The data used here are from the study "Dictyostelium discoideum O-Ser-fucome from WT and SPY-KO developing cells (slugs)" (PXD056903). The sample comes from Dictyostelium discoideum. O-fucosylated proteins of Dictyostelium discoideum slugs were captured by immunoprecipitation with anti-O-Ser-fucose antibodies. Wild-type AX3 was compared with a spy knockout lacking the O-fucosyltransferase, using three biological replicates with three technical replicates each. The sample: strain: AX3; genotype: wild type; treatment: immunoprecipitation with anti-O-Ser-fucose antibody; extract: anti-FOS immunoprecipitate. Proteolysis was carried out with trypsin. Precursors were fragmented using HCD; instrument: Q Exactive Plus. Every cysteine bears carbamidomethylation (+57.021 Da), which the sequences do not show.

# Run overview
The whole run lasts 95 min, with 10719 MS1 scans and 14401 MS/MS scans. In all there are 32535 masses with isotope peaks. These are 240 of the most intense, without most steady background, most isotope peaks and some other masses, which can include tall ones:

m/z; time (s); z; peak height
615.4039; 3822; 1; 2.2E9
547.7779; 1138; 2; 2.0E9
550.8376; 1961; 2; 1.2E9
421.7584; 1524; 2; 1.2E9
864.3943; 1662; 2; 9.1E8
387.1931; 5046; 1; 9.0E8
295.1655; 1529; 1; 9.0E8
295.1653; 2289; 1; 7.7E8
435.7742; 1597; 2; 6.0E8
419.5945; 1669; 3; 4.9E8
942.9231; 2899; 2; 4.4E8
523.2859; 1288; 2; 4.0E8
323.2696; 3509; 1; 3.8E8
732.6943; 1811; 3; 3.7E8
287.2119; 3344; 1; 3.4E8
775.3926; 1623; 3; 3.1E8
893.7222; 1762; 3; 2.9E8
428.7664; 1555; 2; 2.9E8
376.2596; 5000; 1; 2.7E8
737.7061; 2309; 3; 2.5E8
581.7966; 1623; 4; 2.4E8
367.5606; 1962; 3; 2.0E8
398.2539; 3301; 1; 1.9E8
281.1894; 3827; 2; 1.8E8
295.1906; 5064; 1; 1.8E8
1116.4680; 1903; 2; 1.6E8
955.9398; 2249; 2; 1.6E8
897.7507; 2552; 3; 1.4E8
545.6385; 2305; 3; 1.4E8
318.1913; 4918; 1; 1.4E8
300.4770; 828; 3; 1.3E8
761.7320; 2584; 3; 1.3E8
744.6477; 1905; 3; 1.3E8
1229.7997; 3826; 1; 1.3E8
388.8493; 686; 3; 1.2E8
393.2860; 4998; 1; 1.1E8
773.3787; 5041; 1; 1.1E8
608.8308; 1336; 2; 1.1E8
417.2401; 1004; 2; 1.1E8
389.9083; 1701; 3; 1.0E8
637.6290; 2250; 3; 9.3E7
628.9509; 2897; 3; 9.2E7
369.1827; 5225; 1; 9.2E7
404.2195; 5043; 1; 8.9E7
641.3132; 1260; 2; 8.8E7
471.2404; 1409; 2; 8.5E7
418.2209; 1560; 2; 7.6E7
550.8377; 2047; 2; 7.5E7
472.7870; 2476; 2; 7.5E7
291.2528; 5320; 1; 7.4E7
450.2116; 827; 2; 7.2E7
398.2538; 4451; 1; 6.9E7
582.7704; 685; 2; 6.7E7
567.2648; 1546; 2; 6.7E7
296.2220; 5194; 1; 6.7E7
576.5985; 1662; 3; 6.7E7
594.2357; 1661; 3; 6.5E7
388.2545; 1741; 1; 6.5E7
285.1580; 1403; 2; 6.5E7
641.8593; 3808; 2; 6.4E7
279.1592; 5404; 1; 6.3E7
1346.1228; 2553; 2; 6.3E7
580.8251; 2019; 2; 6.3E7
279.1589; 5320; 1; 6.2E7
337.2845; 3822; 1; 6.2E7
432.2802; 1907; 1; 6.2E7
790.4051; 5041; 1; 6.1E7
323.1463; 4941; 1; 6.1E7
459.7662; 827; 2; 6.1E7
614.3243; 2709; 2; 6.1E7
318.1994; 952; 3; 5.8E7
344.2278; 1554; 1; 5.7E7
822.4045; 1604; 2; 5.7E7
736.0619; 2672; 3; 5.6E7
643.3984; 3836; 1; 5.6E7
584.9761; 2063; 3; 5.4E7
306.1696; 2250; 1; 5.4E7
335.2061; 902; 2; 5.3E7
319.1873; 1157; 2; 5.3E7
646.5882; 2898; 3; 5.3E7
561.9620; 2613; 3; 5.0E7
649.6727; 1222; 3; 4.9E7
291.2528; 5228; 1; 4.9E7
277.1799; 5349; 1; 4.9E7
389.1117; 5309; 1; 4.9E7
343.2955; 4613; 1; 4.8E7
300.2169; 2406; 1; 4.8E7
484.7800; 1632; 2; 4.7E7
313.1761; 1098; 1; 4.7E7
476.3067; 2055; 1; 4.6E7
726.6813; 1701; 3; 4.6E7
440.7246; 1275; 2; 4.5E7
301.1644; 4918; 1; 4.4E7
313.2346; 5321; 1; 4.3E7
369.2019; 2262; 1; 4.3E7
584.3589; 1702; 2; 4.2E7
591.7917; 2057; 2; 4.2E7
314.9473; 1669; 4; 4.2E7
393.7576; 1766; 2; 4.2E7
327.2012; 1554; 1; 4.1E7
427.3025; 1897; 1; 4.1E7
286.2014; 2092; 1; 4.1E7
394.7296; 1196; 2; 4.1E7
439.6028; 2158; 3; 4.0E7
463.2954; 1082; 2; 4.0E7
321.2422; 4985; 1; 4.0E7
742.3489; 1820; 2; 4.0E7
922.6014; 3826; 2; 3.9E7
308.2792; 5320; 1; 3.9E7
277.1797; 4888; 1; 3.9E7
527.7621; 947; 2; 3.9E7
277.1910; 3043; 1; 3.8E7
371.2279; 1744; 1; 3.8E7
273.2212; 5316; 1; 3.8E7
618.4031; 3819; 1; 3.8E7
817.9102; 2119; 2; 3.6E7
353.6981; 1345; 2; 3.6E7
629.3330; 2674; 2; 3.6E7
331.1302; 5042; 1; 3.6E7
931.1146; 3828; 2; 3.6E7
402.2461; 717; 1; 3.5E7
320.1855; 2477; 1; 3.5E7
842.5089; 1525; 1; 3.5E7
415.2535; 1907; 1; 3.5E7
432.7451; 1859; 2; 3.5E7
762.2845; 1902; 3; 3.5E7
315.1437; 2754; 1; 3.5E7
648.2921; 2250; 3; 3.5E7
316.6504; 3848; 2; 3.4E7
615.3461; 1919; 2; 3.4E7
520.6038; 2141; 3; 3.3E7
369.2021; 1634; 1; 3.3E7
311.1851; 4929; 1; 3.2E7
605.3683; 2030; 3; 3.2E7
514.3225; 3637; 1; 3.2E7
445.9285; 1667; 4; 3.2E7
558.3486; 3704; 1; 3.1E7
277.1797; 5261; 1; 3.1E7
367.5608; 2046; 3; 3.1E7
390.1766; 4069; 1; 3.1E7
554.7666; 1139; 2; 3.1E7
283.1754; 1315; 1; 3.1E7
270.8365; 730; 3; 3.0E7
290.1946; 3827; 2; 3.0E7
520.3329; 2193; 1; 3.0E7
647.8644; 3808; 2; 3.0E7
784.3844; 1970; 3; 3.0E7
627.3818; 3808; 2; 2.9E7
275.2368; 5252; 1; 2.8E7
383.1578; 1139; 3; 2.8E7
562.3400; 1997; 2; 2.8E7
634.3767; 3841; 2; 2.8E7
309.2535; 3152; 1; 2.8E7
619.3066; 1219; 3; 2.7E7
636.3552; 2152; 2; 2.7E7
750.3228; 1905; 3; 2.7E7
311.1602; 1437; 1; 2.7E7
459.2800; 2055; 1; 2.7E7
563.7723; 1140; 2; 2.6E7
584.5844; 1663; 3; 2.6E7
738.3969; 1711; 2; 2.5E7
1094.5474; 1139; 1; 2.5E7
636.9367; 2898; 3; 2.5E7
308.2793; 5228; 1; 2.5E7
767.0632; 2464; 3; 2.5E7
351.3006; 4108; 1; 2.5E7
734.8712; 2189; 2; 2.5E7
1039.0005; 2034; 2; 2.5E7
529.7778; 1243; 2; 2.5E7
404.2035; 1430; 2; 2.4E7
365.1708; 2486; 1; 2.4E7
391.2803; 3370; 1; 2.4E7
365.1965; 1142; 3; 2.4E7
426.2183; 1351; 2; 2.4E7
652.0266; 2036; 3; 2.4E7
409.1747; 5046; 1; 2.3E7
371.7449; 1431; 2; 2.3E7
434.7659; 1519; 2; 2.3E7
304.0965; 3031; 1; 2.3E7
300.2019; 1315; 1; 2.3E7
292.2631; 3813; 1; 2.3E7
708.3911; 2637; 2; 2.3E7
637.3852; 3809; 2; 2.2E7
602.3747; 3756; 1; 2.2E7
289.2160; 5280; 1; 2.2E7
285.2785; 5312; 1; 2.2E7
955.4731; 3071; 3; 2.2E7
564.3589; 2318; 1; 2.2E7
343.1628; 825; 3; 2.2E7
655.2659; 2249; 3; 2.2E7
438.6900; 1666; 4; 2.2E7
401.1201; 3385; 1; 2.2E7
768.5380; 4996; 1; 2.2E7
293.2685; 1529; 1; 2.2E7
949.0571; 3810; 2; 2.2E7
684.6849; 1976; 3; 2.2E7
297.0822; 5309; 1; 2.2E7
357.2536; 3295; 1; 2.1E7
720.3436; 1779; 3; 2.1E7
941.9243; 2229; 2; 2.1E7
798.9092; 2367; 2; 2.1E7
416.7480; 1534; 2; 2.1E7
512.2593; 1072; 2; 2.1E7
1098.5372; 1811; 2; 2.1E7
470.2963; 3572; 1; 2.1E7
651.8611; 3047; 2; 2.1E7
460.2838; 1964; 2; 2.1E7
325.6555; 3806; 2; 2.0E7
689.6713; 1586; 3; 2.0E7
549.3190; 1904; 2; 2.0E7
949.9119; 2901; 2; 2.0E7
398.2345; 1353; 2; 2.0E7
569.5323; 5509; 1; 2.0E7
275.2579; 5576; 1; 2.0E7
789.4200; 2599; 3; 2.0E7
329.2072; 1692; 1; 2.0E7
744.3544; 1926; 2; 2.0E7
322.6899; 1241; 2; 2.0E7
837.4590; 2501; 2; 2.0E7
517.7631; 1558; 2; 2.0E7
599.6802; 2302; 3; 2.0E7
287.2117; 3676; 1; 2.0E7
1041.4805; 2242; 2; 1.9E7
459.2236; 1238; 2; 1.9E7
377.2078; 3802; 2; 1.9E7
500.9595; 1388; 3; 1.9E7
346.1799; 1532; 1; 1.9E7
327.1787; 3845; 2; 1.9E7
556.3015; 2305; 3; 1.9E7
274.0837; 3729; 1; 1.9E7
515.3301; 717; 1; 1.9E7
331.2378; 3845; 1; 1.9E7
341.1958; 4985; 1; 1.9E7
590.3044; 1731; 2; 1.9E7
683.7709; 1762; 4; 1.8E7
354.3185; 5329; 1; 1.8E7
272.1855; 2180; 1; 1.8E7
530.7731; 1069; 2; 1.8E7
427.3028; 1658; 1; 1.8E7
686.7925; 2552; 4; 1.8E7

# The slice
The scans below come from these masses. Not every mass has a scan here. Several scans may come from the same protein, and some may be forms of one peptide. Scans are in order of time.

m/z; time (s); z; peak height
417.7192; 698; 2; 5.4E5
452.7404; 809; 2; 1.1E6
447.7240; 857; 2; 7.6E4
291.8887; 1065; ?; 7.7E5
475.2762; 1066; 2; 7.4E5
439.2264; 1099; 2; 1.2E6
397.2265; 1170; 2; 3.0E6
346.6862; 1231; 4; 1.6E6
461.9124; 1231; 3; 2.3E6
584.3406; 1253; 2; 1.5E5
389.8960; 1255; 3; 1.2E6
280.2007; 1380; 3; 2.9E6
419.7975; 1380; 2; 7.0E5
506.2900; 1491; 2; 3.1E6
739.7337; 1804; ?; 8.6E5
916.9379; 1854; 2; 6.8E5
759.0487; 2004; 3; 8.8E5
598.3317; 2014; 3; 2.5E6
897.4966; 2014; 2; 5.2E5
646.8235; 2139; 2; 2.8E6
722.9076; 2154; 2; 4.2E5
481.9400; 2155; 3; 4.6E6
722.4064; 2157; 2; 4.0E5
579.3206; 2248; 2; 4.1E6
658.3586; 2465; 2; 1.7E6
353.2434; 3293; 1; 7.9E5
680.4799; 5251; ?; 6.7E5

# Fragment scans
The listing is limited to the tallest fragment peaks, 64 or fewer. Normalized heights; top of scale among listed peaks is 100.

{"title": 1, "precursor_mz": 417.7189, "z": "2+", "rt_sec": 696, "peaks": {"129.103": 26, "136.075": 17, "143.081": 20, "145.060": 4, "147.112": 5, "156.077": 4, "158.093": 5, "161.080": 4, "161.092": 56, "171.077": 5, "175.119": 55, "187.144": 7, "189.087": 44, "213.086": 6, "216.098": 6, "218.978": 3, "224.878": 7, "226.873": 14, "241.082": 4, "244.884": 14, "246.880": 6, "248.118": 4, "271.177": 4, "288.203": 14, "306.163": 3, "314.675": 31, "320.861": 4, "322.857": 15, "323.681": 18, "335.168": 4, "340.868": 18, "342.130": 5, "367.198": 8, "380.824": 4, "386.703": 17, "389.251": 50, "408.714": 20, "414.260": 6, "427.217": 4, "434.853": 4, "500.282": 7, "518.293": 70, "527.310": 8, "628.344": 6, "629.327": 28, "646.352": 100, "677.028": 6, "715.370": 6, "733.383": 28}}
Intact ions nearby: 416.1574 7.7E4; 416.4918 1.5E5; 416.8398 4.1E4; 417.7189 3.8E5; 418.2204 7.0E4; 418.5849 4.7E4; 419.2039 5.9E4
Peak identities: 158.093 is y1-NH3; 161.092 is a2; 171.077 is b2-H2O; 175.119 is y1; 189.087 is b2; 216.098 is internal SQ; 271.177 is y2-NH3; 288.203 is y2; 314.675 is y5-H2O++; 323.681 is y5++; 367.198 is y6++; 389.251 is y3; 408.714 is parent-H2O++; 500.282 is y4-H2O; 518.293 is y4; 628.344 is y5-H2O; 629.327 is y5-NH3; 646.352 is y5; 715.370 is y6-H2O; 733.383 is y6
Candidates:
- TSQETIR, probability 99%

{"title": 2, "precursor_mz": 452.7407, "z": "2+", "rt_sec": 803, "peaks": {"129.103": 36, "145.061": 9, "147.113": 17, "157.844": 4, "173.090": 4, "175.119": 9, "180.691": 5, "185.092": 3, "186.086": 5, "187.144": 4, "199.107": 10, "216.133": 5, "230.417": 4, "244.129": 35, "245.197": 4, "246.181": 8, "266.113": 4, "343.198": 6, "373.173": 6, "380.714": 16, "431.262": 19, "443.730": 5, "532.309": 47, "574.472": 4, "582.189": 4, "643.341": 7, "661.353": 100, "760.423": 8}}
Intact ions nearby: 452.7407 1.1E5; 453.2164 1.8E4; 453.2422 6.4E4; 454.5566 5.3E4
Peak identities: 129.103 is y1-H2O; 145.061 is b2; 147.113 is y1; 173.090 is internal TA; 186.086 is internal AN; 216.133 is y4++; 244.129 is b3; 246.181 is y2; 343.198 is y3-NH3; 373.173 is b4; 380.714 is y7++; 431.262 is y4; 443.730 is parent-H2O++; 532.309 is y5; 643.341 is y6-H2O; 661.353 is y6; 760.423 is y7
Candidates:
- SGVETANVK, probability 99%

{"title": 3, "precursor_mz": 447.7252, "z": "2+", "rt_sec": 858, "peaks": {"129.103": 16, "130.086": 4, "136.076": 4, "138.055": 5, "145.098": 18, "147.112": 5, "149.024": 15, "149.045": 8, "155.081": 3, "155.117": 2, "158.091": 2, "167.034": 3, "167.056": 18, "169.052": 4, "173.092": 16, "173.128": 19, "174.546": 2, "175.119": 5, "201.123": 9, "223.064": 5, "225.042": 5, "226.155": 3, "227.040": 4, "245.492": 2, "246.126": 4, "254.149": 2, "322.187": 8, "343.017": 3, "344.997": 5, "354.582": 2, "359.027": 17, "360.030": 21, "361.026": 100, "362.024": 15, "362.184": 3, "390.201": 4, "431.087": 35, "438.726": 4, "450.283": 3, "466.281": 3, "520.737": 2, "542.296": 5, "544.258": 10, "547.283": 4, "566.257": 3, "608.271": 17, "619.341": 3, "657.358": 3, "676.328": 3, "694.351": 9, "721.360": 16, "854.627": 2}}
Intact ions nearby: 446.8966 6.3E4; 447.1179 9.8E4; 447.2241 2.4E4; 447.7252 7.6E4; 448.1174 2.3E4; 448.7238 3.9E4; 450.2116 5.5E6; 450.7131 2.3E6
Peak identities: 129.103 is y1-H2O; 130.086 is y1-NH3; 145.098 is a2; 147.112 is y1; 155.081 is b2-H2O; 173.092 is b2; 390.201 is y4; 608.271 is y6; 657.358 is y7-CH4SO; 721.360 is y7
Candidates:
- TAIAM[+15.9949]GADK selected as M+1, probability 99%

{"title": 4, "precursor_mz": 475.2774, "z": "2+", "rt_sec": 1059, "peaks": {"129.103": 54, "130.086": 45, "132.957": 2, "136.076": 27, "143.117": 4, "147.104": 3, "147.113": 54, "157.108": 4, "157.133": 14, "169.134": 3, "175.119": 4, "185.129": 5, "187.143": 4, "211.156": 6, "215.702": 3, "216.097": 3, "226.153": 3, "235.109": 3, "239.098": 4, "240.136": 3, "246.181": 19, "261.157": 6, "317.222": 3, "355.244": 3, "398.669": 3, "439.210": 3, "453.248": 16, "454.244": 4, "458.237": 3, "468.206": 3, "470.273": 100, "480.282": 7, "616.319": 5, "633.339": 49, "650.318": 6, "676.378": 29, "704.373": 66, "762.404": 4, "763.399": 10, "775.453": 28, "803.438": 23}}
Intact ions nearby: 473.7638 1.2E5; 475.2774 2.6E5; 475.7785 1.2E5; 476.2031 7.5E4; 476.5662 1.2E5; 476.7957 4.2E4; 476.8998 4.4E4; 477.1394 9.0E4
Peak identities: 129.103 is y1-H2O; 130.086 is y1-NH3; 136.076 is imm. Y; 147.113 is y1; 235.109 is internal YA; 246.181 is y2; 317.222 is y3; 355.244 is b3; 453.248 is b4-NH3; 470.273 is b4; 480.282 is y4; 633.339 is b5; 676.378 is a6; 704.373 is b6; 803.438 is b7
Candidates:
- RVVDYAVK, probability 99%

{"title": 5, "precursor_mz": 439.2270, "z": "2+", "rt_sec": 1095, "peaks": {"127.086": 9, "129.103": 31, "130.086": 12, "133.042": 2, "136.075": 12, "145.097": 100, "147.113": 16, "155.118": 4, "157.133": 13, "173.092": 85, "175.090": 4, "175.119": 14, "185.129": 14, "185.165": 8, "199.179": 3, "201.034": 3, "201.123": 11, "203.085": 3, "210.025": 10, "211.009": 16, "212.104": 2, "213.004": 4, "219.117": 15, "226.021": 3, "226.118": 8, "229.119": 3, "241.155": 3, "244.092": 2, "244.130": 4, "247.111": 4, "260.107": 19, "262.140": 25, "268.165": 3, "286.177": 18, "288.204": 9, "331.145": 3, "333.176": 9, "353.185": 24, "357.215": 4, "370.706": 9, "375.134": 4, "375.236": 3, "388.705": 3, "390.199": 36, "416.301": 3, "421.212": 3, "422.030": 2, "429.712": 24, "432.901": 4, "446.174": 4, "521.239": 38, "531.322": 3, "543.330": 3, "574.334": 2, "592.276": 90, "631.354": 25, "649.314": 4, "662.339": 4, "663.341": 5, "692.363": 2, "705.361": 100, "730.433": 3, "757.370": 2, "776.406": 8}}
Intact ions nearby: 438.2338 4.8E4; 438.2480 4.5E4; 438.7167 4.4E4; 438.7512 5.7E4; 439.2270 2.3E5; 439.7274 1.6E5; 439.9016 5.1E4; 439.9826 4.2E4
Peak identities: 129.103 is y1-H2O; 130.086 is y1-NH3; 145.097 is a2; 147.113 is y1; 157.133 is internal AI-CO; 173.092 is b2; 175.090 is internal AM-CO; 185.129 is internal AI; 203.085 is internal AM; 244.092 is internal GAD; 244.130 is y2-H2O; 260.107 is internal AMG; 262.140 is y2; 268.165 is b3-H2O; 286.177 is b3; 331.145 is internal AMGA; 333.176 is y3; 353.185 is y7++; 357.215 is b4; 375.134 is internal MGAD; 388.705 is y8++; 390.199 is y4; 521.239 is y5; 592.276 is y6; 705.361 is y7; 776.406 is y8
Candidates:
- TAIAMGADK, probability 99%

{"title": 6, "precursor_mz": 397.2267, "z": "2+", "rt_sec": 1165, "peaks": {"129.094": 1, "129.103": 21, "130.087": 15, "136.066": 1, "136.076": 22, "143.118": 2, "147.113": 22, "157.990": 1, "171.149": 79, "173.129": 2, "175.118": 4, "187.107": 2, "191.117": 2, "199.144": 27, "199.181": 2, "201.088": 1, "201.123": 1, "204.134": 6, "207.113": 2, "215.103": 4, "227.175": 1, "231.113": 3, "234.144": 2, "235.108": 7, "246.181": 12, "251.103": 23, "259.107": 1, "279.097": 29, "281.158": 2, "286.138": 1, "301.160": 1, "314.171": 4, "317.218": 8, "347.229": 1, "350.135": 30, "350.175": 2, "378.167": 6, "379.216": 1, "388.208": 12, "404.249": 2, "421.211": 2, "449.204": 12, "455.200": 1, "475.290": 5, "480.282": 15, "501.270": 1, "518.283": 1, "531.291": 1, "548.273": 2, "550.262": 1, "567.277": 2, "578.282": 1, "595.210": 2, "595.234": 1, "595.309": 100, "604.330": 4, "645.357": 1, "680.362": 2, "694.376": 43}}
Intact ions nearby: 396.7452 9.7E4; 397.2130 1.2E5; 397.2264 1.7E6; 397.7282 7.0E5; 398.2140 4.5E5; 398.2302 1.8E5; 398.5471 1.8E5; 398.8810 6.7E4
Relative to scan 4, this peptide measures about 156.10 Da lighter. Shared peaks include that scan's y1, y2, y3 and y4. Moved by the same mass: that scan's b3 to 199.144 (b2 here), b4 to 314.171 (b3 here), b6 to 548.273 (b5 here).
Peak identities: 129.103 is y1-H2O; 130.087 is y1-NH3; 136.076 is imm. Y; 147.113 is y1; 171.149 is a2; 187.107 is internal VD-CO; 199.144 is b2; 207.113 is internal YA-CO; 215.103 is internal VD; 235.108 is internal YA; 246.181 is y2; 251.103 is internal DY-CO; 279.097 is internal DY; 314.171 is b3; 317.218 is y3; 350.135 is internal DYA; 378.167 is internal VDY; 449.204 is internal VDYA; 480.282 is y4; 548.273 is b5; 578.282 is y5-NH3; 595.309 is y5; 694.376 is y6
Candidates:
- VVDYAVK, probability 99%

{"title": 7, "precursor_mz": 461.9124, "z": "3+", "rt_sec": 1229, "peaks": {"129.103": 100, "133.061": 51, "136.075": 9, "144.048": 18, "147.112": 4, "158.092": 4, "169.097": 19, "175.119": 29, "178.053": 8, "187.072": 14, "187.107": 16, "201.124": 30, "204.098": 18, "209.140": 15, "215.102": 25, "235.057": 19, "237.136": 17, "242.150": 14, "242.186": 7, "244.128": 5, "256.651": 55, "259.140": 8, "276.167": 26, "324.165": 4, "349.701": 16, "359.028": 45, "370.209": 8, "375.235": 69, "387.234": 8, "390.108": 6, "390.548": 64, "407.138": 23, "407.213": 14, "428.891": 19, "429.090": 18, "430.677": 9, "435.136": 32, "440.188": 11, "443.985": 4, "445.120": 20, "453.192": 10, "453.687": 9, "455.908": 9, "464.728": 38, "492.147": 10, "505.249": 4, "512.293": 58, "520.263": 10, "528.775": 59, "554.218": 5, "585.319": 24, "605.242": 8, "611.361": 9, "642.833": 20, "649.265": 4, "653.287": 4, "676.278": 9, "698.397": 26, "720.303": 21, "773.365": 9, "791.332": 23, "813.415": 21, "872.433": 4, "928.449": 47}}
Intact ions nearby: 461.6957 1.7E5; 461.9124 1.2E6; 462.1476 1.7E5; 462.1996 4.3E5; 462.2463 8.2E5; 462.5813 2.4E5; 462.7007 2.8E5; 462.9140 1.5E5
Peak identities: 158.092 is y1-NH3; 175.119 is y1; 187.107 is a2; 201.124 is internal VT; 209.140 is internal VH-CO; 215.102 is b2; 237.136 is internal VH; 242.186 is internal IK; 244.128 is internal KD; 256.651 is y4++; 259.140 is y2-NH3; 276.167 is y2; 324.165 is internal SVH; 349.701 is y6++; 375.235 is y3; 390.548 is y10+++; 407.213 is y7++; 428.891 is y11+++; 455.908 is parent-H2O+++; 464.728 is y8++; 505.249 is b9++; 512.293 is y4; 520.263 is y9-NH3++; 528.775 is y9++; 585.319 is y10++; 611.361 is y5; 642.833 is y11++; 698.397 is y6; 773.365 is b7; 813.415 is y7; 872.433 is b8; 928.449 is y8
Candidates:
- VDIKDDSVHVTR, probability 99%

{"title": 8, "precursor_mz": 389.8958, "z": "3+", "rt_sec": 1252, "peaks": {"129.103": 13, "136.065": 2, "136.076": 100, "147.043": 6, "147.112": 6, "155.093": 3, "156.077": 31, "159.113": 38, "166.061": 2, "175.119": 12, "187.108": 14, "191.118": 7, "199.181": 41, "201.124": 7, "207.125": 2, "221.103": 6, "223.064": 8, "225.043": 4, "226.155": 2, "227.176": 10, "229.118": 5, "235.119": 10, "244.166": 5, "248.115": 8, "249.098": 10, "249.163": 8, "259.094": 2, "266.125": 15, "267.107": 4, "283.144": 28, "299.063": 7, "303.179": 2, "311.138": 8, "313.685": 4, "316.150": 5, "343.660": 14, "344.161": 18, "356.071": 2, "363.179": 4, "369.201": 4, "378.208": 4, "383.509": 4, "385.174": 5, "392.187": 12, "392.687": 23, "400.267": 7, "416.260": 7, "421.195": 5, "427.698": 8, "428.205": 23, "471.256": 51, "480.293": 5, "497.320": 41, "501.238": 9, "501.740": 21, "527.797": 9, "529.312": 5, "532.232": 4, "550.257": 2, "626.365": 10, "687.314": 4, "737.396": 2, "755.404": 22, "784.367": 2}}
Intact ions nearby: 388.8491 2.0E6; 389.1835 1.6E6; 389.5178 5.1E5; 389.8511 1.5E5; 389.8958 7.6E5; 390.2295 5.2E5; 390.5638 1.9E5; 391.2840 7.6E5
Peak identities: 175.119 is y1; 199.181 is a2; 227.176 is b2; 249.163 is y4++; 313.685 is y5++; 316.150 is internal SVE; 369.201 is y6-H2O++; 378.208 is y6++; 400.267 is y3; 471.256 is y8++; 480.293 is y4-NH3; 497.320 is y4; 527.797 is y9++; 626.365 is y5; 737.396 is y6-H2O; 755.404 is y6
Candidates:
- IISVEEPPKR, probability 99%

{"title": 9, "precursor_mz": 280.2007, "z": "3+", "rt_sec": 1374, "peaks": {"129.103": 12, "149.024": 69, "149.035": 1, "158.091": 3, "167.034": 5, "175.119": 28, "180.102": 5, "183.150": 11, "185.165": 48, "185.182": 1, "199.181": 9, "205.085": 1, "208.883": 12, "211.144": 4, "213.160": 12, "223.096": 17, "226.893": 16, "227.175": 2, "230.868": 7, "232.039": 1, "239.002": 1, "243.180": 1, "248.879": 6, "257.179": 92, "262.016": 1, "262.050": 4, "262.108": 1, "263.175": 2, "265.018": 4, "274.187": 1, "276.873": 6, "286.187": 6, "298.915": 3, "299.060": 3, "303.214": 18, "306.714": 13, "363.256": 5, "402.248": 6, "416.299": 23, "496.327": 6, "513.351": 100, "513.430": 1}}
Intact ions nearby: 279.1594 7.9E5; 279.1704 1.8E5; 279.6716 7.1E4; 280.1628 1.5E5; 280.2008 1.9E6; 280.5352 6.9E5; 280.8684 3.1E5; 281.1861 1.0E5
Peak identities: 158.091 is y1-NH3; 175.119 is y1; 183.150 is internal PI-CO; 185.165 is internal LV-CO; 199.181 is a2; 211.144 is internal PI; 213.160 is internal LV; 227.175 is b2; 257.179 is y4++; 286.187 is y2-NH3; 303.214 is y2; 306.714 is y5++; 363.256 is y6++; 416.299 is y3; 496.327 is y4-NH3; 513.351 is y4
Candidates:
- ILVPIKR, probability 99%

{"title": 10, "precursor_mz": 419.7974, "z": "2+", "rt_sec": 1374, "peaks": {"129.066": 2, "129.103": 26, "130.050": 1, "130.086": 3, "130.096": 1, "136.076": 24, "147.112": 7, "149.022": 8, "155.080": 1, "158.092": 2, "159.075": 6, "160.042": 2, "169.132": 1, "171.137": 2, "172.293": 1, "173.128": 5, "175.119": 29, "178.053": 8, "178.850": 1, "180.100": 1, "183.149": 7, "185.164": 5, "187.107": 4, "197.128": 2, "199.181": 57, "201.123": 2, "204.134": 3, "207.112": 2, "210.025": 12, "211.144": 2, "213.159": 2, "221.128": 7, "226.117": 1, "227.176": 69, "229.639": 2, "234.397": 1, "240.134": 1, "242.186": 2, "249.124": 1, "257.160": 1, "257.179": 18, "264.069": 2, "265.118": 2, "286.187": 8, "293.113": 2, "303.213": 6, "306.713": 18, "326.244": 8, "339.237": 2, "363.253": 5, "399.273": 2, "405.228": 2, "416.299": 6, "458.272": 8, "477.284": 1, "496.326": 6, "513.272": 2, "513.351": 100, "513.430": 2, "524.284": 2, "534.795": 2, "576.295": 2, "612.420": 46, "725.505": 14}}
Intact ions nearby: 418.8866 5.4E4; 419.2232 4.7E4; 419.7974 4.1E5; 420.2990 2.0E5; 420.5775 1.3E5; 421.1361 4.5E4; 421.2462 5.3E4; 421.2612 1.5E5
Same neutral mass as scan 9, at another charge and at about the same time. Shared peaks include that scan's b2, y1, y2, y3, y4, y4++, y5++ and y6++.
Peak identities: 158.092 is y1-NH3; 169.132 is internal VP-CO; 175.119 is y1; 183.149 is internal PI-CO; 185.164 is internal LV-CO; 197.128 is internal VP; 199.181 is a2; 211.144 is internal PI; 213.159 is internal LV; 227.176 is b2; 242.186 is internal IK; 257.179 is y4++; 286.187 is y2-NH3; 303.213 is y2; 306.713 is y5++; 326.244 is b3; 339.237 is internal PIK; 363.253 is y6++; 399.273 is y3-NH3; 416.299 is y3; 496.326 is y4-NH3; 513.351 is y4; 612.420 is y5; 725.505 is y6
Candidates:
- ILVPIKR, probability 99%

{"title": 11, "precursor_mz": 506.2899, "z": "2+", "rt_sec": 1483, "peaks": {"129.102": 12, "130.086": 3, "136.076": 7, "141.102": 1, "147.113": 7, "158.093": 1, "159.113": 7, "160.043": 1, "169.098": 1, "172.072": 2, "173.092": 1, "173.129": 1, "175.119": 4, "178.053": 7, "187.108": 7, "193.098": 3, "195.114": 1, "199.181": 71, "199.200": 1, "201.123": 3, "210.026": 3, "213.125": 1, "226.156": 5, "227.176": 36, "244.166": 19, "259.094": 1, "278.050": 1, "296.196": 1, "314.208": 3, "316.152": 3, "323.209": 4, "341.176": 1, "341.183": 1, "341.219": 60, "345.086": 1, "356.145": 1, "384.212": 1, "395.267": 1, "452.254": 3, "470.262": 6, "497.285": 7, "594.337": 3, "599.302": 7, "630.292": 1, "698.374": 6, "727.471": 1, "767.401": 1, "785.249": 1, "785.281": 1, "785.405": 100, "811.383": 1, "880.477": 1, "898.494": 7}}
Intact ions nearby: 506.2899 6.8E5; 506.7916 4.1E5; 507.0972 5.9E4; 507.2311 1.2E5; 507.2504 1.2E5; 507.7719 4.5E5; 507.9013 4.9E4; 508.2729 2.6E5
Relative to scan 8, the neutral mass is about 156.10 Da lighter. Recurring here: that scan's b2. Shifted by that mass: scan 8's y3 to 244.166 (y2 here), y4 to 341.219 (y3 here), y5 to 470.262 (y4 here), y6 to 599.302 (y5 here).
Peak identities: 129.102 is y1-H2O; 130.086 is y1-NH3; 147.113 is y1; 159.113 is internal SV-CO; 169.098 is internal SV-H2O; 173.129 is internal IS-CO; 187.108 is internal SV; 195.114 is internal PP; 199.181 is a2; 201.123 is internal IS; 226.156 is y2-H2O; 227.176 is b2; 244.166 is y2; 259.094 is internal EE; 296.196 is b3-H2O; 314.208 is b3; 316.152 is internal SVE; 323.209 is y3-H2O; 341.176 is y6-NH3++; 341.219 is y3; 356.145 is internal EEP; 395.267 is b4-H2O; 452.254 is y4-H2O; 470.262 is y4; 497.285 is parent-H2O++; 599.302 is y5; 698.374 is y6; 767.401 is y7-H2O; 785.405 is y7; 880.477 is y8-H2O; 898.494 is y8
Candidates:
- IISVEEPPK, probability 99%

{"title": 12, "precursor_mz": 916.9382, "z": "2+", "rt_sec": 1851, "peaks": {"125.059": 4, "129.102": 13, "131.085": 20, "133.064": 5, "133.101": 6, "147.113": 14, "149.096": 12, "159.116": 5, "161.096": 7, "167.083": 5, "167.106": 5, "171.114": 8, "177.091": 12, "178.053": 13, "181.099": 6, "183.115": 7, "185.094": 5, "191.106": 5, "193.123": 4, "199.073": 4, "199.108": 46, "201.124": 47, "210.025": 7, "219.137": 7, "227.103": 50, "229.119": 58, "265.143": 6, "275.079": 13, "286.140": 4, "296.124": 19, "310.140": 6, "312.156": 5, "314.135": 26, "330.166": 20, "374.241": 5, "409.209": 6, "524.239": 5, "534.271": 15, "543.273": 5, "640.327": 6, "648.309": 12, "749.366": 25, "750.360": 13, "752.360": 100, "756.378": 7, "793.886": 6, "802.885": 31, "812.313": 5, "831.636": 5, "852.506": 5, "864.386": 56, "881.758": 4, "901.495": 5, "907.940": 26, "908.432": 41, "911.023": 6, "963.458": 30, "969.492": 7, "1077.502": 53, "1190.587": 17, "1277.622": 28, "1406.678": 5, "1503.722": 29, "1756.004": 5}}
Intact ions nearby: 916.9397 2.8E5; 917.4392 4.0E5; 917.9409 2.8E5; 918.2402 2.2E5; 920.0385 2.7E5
Peak identities: 129.102 is y1-H2O; 147.113 is y1; 171.114 is internal TP-CO; 181.099 is internal TP-H2O; 199.108 is internal TP; 201.124 is a2; 227.103 is internal PE; 229.119 is b2; 275.079 is internal NC; 296.124 is internal PES-H2O; 312.156 is b3-H2O; 314.135 is internal PES; 330.166 is b3; 374.241 is y3; 409.209 is b4-H2O; 534.271 is y4; 640.327 is internal PESLNV; 648.309 is y5; 749.366 is y6; 752.360 is y13++; 756.378 is b7; 793.886 is y14-H2O++; 802.885 is y14++; 864.386 is y7; 907.940 is parent-H2O++; 908.432 is parent-NH3++; 963.458 is y8; 969.492 is b9; 1077.502 is y9; 1190.587 is y10; 1277.622 is y11; 1503.722 is y13
Candidates:
- VETPESLNVDTNCNLK, probability 99%

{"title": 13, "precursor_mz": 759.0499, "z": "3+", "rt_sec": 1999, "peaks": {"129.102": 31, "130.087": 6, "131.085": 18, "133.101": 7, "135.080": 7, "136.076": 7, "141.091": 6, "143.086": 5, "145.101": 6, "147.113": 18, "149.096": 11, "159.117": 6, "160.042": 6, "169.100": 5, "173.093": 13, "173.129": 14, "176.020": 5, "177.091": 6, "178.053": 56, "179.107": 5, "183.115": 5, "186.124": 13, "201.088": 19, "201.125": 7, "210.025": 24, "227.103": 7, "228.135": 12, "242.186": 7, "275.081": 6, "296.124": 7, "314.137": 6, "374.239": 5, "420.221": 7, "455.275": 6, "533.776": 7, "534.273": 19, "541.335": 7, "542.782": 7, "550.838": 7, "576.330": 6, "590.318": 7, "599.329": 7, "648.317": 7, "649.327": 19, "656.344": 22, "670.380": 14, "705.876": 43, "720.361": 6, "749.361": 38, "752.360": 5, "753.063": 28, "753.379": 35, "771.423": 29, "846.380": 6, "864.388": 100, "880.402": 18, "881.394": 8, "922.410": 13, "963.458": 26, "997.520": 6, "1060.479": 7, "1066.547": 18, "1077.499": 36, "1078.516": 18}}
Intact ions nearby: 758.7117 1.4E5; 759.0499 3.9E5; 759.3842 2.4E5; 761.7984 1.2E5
Peak identities: 129.102 is y1-H2O; 130.087 is y1-NH3; 147.113 is y1; 173.093 is a2; 173.129 is internal SL-CO; 179.107 is y3-NH3++; 201.088 is b2; 201.125 is internal SL; 227.103 is internal PE; 228.135 is internal LN; 242.186 is y2-H2O; 275.081 is internal NC; 296.124 is internal PES-H2O; 314.137 is internal PES; 374.239 is y3; 533.776 is b10-H2O++; 534.273 is y4; 541.335 is b5; 542.782 is b10++; 590.318 is b11-H2O++; 599.329 is b11++; 648.317 is y5; 656.344 is b12++; 670.380 is b6; 705.876 is b13++; 749.361 is y6; 752.360 is y13++; 771.423 is b7; 846.380 is y7-H2O; 864.388 is y7; 963.458 is y8; 997.520 is b9; 1060.479 is y9-NH3; 1066.547 is b10-H2O; 1077.499 is y9
Candidates:
- AELKVETPESLNVDTNCNLK selected as M+1, probability 99%

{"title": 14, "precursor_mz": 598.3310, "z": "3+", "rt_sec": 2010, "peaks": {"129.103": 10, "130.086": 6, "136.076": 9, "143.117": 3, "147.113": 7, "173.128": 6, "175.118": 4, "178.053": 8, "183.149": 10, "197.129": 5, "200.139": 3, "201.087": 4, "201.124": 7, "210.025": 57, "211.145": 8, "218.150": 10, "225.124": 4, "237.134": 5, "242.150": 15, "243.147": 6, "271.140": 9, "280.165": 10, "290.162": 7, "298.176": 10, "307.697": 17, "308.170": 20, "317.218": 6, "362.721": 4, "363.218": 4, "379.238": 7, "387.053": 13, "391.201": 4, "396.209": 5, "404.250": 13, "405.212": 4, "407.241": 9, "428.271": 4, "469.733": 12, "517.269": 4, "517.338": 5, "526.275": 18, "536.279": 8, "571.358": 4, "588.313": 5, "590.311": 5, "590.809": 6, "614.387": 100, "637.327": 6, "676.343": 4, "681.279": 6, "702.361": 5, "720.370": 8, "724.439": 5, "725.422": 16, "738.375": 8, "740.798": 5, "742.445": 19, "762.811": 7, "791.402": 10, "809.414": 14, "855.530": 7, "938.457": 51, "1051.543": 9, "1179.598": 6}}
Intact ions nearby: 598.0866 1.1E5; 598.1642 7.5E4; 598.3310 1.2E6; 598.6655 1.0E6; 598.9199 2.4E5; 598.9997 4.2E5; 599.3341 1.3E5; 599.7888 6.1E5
Peak identities: 129.103 is y1-H2O; 130.086 is y1-NH3; 143.117 is a2; 147.113 is y1; 183.149 is internal PL-CO; 200.139 is y2-H2O; 201.087 is internal AE; 201.124 is y2-NH3; 211.145 is internal PL; 218.150 is y2; 237.134 is internal HV; 242.150 is internal LQ; 280.165 is internal PLS-H2O; 290.162 is b3-H2O; 298.176 is internal PLS; 307.697 is y6++; 308.170 is b3; 317.218 is y3; 362.721 is y7-H2O++; 363.218 is y7-NH3++; 396.209 is b8-H2O++; 404.250 is y4; 405.212 is b8++; 407.241 is b4; 428.271 is y8++; 469.733 is b9++; 517.269 is b10-H2O++; 517.338 is y5; 526.275 is b10++; 536.279 is b5; 590.311 is b11++; 590.809 is b11++ 13C; 614.387 is y6; 637.327 is b6; 720.370 is b7-H2O; 724.439 is y7-H2O; 725.422 is y7-NH3; 738.375 is b7; 742.445 is y7; 791.402 is b8-H2O; 809.414 is b8; 855.530 is y8; 938.457 is b9; 1051.543 is b10; 1179.598 is b11
Candidates:
- GIHVETTAELQPLSVAK, probability 99%

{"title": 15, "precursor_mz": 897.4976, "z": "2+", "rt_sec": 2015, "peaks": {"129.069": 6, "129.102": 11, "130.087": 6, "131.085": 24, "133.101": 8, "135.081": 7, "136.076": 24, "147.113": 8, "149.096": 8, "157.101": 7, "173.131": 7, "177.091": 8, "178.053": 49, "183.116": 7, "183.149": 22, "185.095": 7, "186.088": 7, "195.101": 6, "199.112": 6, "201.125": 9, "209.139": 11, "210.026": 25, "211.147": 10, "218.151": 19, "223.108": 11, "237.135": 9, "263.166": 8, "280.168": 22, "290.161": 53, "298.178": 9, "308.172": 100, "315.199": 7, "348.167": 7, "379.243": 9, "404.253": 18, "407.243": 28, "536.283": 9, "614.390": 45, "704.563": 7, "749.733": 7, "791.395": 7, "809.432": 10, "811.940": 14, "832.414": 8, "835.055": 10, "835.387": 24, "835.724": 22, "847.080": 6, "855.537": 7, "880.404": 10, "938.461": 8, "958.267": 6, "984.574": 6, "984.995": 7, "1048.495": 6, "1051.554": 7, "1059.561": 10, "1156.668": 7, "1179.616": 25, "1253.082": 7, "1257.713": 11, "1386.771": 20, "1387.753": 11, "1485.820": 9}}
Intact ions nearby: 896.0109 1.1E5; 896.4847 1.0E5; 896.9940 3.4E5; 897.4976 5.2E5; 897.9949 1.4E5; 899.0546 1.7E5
Peak identities: 129.102 is y1-H2O; 130.087 is y1-NH3; 147.113 is y1; 183.149 is internal PL-CO; 201.125 is y2-NH3; 209.139 is internal HV-CO; 211.147 is internal PL; 218.151 is y2; 237.135 is internal HV; 280.168 is internal PLS-H2O; 290.161 is b3-H2O; 298.178 is internal PLS; 308.172 is b3; 404.253 is y4; 407.243 is b4; 536.283 is b5; 614.390 is y6; 791.395 is b8-H2O; 811.940 is y15++; 855.537 is y8; 938.461 is b9; 984.574 is y9; 1051.554 is b10; 1156.668 is y11; 1179.616 is b11; 1257.713 is y12; 1386.771 is y13; 1485.820 is y14
Candidates:
- GIHVETTAELQPLSVAK selected as M+1, probability 99%

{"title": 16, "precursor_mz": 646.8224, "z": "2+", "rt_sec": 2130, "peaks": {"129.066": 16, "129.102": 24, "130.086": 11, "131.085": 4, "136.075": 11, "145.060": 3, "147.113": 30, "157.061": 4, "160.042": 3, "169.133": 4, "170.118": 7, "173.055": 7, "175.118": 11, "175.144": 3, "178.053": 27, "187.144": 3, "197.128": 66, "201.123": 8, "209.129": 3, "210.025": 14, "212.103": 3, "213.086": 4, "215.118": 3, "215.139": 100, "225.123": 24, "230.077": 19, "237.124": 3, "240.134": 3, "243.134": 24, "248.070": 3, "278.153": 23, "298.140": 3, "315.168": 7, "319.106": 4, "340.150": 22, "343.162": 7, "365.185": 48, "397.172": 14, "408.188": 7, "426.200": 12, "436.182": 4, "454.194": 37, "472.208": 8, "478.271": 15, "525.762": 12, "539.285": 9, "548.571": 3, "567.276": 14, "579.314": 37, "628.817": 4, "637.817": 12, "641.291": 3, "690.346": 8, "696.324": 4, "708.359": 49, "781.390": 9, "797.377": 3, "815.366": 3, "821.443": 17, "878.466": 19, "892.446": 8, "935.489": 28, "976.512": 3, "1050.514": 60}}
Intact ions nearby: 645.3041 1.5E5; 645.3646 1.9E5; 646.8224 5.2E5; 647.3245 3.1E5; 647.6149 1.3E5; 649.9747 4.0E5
Peak identities: 129.102 is y1-H2O; 130.086 is y1-NH3; 145.060 is internal DG-CO; 147.113 is y1; 173.055 is internal DG; 201.123 is internal LS; 215.139 is a2; 225.123 is b2-H2O; 230.077 is internal DGG; 243.134 is b2; 278.153 is y2; 340.150 is b3-H2O; 343.162 is internal IDGG; 365.185 is y3; 397.172 is b4-H2O; 454.194 is b5-H2O; 472.208 is b5; 478.271 is y4; 525.762 is y10++; 567.276 is b6-H2O; 579.314 is y5; 637.817 is parent-H2O++; 690.346 is y6-H2O; 696.324 is b7-H2O; 708.359 is y6; 821.443 is y7; 878.466 is y8; 935.489 is y9; 1050.514 is y10
Candidates:
- EIDGGLETLSMK, probability 99%

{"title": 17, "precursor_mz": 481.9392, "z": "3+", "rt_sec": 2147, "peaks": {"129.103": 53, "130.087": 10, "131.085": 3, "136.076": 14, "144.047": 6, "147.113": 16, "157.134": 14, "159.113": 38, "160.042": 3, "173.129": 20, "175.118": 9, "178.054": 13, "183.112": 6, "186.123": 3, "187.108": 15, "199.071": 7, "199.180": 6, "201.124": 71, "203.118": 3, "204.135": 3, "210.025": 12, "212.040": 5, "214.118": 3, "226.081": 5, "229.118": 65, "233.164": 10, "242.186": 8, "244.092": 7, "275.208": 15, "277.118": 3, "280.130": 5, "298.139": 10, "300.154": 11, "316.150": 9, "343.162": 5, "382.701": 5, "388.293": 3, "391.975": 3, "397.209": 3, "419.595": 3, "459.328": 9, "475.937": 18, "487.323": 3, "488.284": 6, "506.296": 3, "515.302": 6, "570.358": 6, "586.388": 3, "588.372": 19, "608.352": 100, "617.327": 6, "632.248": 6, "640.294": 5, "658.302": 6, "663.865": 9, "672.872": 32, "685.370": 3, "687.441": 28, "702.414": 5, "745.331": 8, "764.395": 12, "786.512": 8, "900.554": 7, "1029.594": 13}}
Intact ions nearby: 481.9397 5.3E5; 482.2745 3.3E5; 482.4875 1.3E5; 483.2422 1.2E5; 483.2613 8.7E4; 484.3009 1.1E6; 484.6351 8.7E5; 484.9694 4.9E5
Peak identities: 129.103 is y1-H2O; 130.087 is y1-NH3; 147.113 is y1; 159.113 is internal SV-CO; 186.123 is internal NV-CO; 187.108 is internal SV; 201.124 is a2; 214.118 is internal NV; 226.081 is internal EN-H2O; 229.118 is b2; 242.186 is internal LK; 244.092 is internal EN; 275.208 is y2; 298.139 is b3-H2O; 300.154 is internal VEA; 316.150 is b3; 343.162 is internal VEN; 388.293 is y3; 397.209 is b4-H2O; 459.328 is y4; 475.937 is parent-H2O+++; 506.296 is y9-H2O++; 515.302 is y9++; 570.358 is y5-H2O; 588.372 is y5; 608.352 is y11++; 640.294 is b6-H2O; 658.302 is b6; 663.865 is y12-H2O++; 672.872 is y12++; 687.441 is y6; 786.512 is y7; 900.554 is y8; 1029.594 is y9
Candidates:
- VESVENVVEALKK, probability 99%

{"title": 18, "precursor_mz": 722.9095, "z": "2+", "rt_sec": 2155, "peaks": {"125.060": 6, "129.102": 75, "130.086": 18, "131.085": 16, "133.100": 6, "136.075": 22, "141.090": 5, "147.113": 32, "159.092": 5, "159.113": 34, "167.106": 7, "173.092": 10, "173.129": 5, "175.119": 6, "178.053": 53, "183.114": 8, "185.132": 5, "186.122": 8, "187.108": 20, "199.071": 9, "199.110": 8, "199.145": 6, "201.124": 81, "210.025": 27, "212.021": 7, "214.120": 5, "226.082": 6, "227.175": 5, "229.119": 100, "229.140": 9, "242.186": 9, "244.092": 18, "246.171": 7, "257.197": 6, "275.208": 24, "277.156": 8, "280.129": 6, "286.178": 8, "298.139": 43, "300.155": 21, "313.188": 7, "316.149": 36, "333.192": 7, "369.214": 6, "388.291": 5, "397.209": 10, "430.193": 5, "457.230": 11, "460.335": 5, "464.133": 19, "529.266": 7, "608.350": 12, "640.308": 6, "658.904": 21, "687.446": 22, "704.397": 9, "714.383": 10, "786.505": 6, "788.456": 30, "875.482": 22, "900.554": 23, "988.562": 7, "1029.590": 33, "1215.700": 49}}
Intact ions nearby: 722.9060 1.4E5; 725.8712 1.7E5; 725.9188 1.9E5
Peak identities: 129.102 is y1-H2O; 130.086 is y1-NH3; 147.113 is y1; 159.113 is internal SV-CO; 186.122 is internal NV-CO; 187.108 is internal SV; 199.145 is internal VV; 201.124 is a2; 214.120 is internal NV; 226.082 is internal EN-H2O; 229.119 is b2; 242.186 is internal LK; 244.092 is internal EN; 257.197 is y2-H2O; 275.208 is y2; 298.139 is b3-H2O; 300.155 is internal VEA; 313.188 is internal NVV; 316.149 is b3; 388.291 is y3; 397.209 is b4-H2O; 430.193 is internal SVEN; 608.350 is y11++; 687.446 is y6; 786.505 is y7; 900.554 is y8; 1029.590 is y9; 1215.700 is y11
Candidates:
- VESVENVVEALKK selected as M+1, probability 99%

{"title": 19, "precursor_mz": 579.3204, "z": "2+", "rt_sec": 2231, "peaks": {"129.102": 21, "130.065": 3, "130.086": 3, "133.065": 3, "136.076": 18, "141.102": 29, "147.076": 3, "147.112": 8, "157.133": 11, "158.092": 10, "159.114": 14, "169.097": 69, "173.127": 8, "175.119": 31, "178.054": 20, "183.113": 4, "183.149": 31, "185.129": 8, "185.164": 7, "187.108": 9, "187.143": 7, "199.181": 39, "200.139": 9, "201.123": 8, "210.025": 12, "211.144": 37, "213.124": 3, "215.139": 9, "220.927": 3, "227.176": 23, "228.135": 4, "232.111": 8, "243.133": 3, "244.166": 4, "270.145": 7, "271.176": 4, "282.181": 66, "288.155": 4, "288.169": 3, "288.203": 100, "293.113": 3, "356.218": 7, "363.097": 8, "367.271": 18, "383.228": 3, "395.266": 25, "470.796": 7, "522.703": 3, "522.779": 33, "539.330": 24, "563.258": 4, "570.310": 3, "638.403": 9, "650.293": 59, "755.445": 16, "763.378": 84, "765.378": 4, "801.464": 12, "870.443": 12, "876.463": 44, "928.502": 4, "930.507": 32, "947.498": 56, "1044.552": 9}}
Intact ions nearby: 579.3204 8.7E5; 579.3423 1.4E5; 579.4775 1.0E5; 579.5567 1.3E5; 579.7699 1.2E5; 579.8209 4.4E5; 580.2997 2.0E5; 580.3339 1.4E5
Peak identities: 141.102 is internal PA-CO; 157.133 is internal AI-CO; 158.092 is y1-NH3; 169.097 is internal PA; 173.127 is internal IS-CO; 175.119 is y1; 183.113 is internal IS-H2O; 183.149 is a2; 185.129 is internal AI; 199.181 is internal II-CO; 201.123 is internal IS; 211.144 is b2; 227.176 is internal II; 271.176 is y2-NH3; 282.181 is b3; 288.203 is y2; 363.097 is internal SCD; 367.271 is a4; 395.266 is b4; 522.779 is y9++; 563.258 is y4; 650.293 is y5; 763.378 is y6; 870.443 is b8; 876.463 is y7; 947.498 is y8; 1044.552 is y9
Candidates:
- LPAIISCDLR, probability 99%

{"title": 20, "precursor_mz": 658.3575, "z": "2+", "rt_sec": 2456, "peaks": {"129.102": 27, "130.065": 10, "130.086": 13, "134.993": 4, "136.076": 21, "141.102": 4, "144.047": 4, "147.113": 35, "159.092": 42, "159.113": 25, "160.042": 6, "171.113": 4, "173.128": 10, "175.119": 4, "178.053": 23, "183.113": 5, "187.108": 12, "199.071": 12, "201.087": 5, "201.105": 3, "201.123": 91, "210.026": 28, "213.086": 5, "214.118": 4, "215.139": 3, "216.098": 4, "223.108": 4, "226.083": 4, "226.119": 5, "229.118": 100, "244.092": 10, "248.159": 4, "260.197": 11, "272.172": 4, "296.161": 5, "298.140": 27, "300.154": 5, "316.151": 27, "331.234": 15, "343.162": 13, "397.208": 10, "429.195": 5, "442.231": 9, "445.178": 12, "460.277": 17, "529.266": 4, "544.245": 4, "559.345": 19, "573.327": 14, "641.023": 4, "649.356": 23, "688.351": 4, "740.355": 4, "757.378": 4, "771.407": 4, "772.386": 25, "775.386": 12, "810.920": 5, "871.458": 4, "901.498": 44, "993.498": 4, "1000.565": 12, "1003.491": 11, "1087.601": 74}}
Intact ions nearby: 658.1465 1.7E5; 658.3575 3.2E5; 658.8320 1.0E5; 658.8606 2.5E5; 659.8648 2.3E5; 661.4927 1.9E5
Against scan 17, the neutral mass is about 128.10 Da lighter. The peaks in common include scan 17's b2, b3 and y1. Shifted by that mass: scan 17's y3 to 260.197 (y2 here), y4 to 331.234 (y3 here), y5 to 460.277 (y4 here), y6 to 559.345 (y5 here), y9 to 901.498 (y8 here).
Peak identities: 129.102 is y1-H2O; 130.086 is y1-NH3; 147.113 is y1; 159.113 is internal SV-CO; 187.108 is internal SV; 201.087 is internal EA; 201.123 is a2; 214.118 is internal NV; 216.098 is internal EN-CO; 226.083 is internal EN-H2O; 229.118 is b2; 244.092 is internal EN; 260.197 is y2; 298.140 is b3-H2O; 300.154 is internal VEA; 316.151 is b3; 331.234 is y3; 343.162 is internal VEN; 397.208 is b4-H2O; 442.231 is internal VENV; 460.277 is y4; 559.345 is y5; 649.356 is parent-H2O++; 757.378 is b7; 901.498 is y8; 1000.565 is y9; 1087.601 is y10
Candidates:
- VESVENVVEALK, probability 99%

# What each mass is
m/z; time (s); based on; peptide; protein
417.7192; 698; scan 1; TSQETIR; etfb
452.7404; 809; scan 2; SGVETANVK; etfb
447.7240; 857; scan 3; TAIAM[+15.9949]GADK selected as M+1; etfb
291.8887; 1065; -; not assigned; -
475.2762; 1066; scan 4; RVVDYAVK; etfb
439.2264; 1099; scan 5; TAIAMGADK; etfb
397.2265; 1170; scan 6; VVDYAVK; etfb
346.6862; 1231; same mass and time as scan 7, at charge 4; VDIKDDSVHVTR; etfb
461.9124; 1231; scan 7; VDIKDDSVHVTR; etfb
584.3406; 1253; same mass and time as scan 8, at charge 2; IISVEEPPKR; etfb
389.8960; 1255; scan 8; IISVEEPPKR; etfb
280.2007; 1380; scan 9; ILVPIKR; etfb
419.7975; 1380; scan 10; ILVPIKR; etfb
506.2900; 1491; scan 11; IISVEEPPK; etfb
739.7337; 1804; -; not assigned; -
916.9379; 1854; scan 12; VETPESLNVDTNCNLK; etfb
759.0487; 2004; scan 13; AELKVETPESLNVDTNCNLK selected as M+1; etfb
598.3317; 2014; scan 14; GIHVETTAELQPLSVAK; etfb
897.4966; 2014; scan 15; GIHVETTAELQPLSVAK selected as M+1; etfb
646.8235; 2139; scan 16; EIDGGLETLSMK; etfb
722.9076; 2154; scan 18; VESVENVVEALKK selected as M+1; etfb
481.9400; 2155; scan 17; VESVENVVEALKK; etfb
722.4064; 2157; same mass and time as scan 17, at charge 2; VESVENVVEALKK; etfb
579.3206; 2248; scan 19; LPAIISCDLR; etfb
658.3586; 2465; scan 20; VESVENVVEALK; etfb
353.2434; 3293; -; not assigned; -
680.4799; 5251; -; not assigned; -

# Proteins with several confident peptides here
- Scans 1, 2, 3, 4, 5, 6, 7, 8, 9, 10, 11, 12, 13, 14, 15, 16, 17, 18, 19 and 20: 16 peptides of Electron transfer flavoprotein subunit beta (etfb, Q54YZ4). These scans cover residues 5-18, 26-34, 69-101, 148-181, 199-228 and 234-246 of its 250 residues.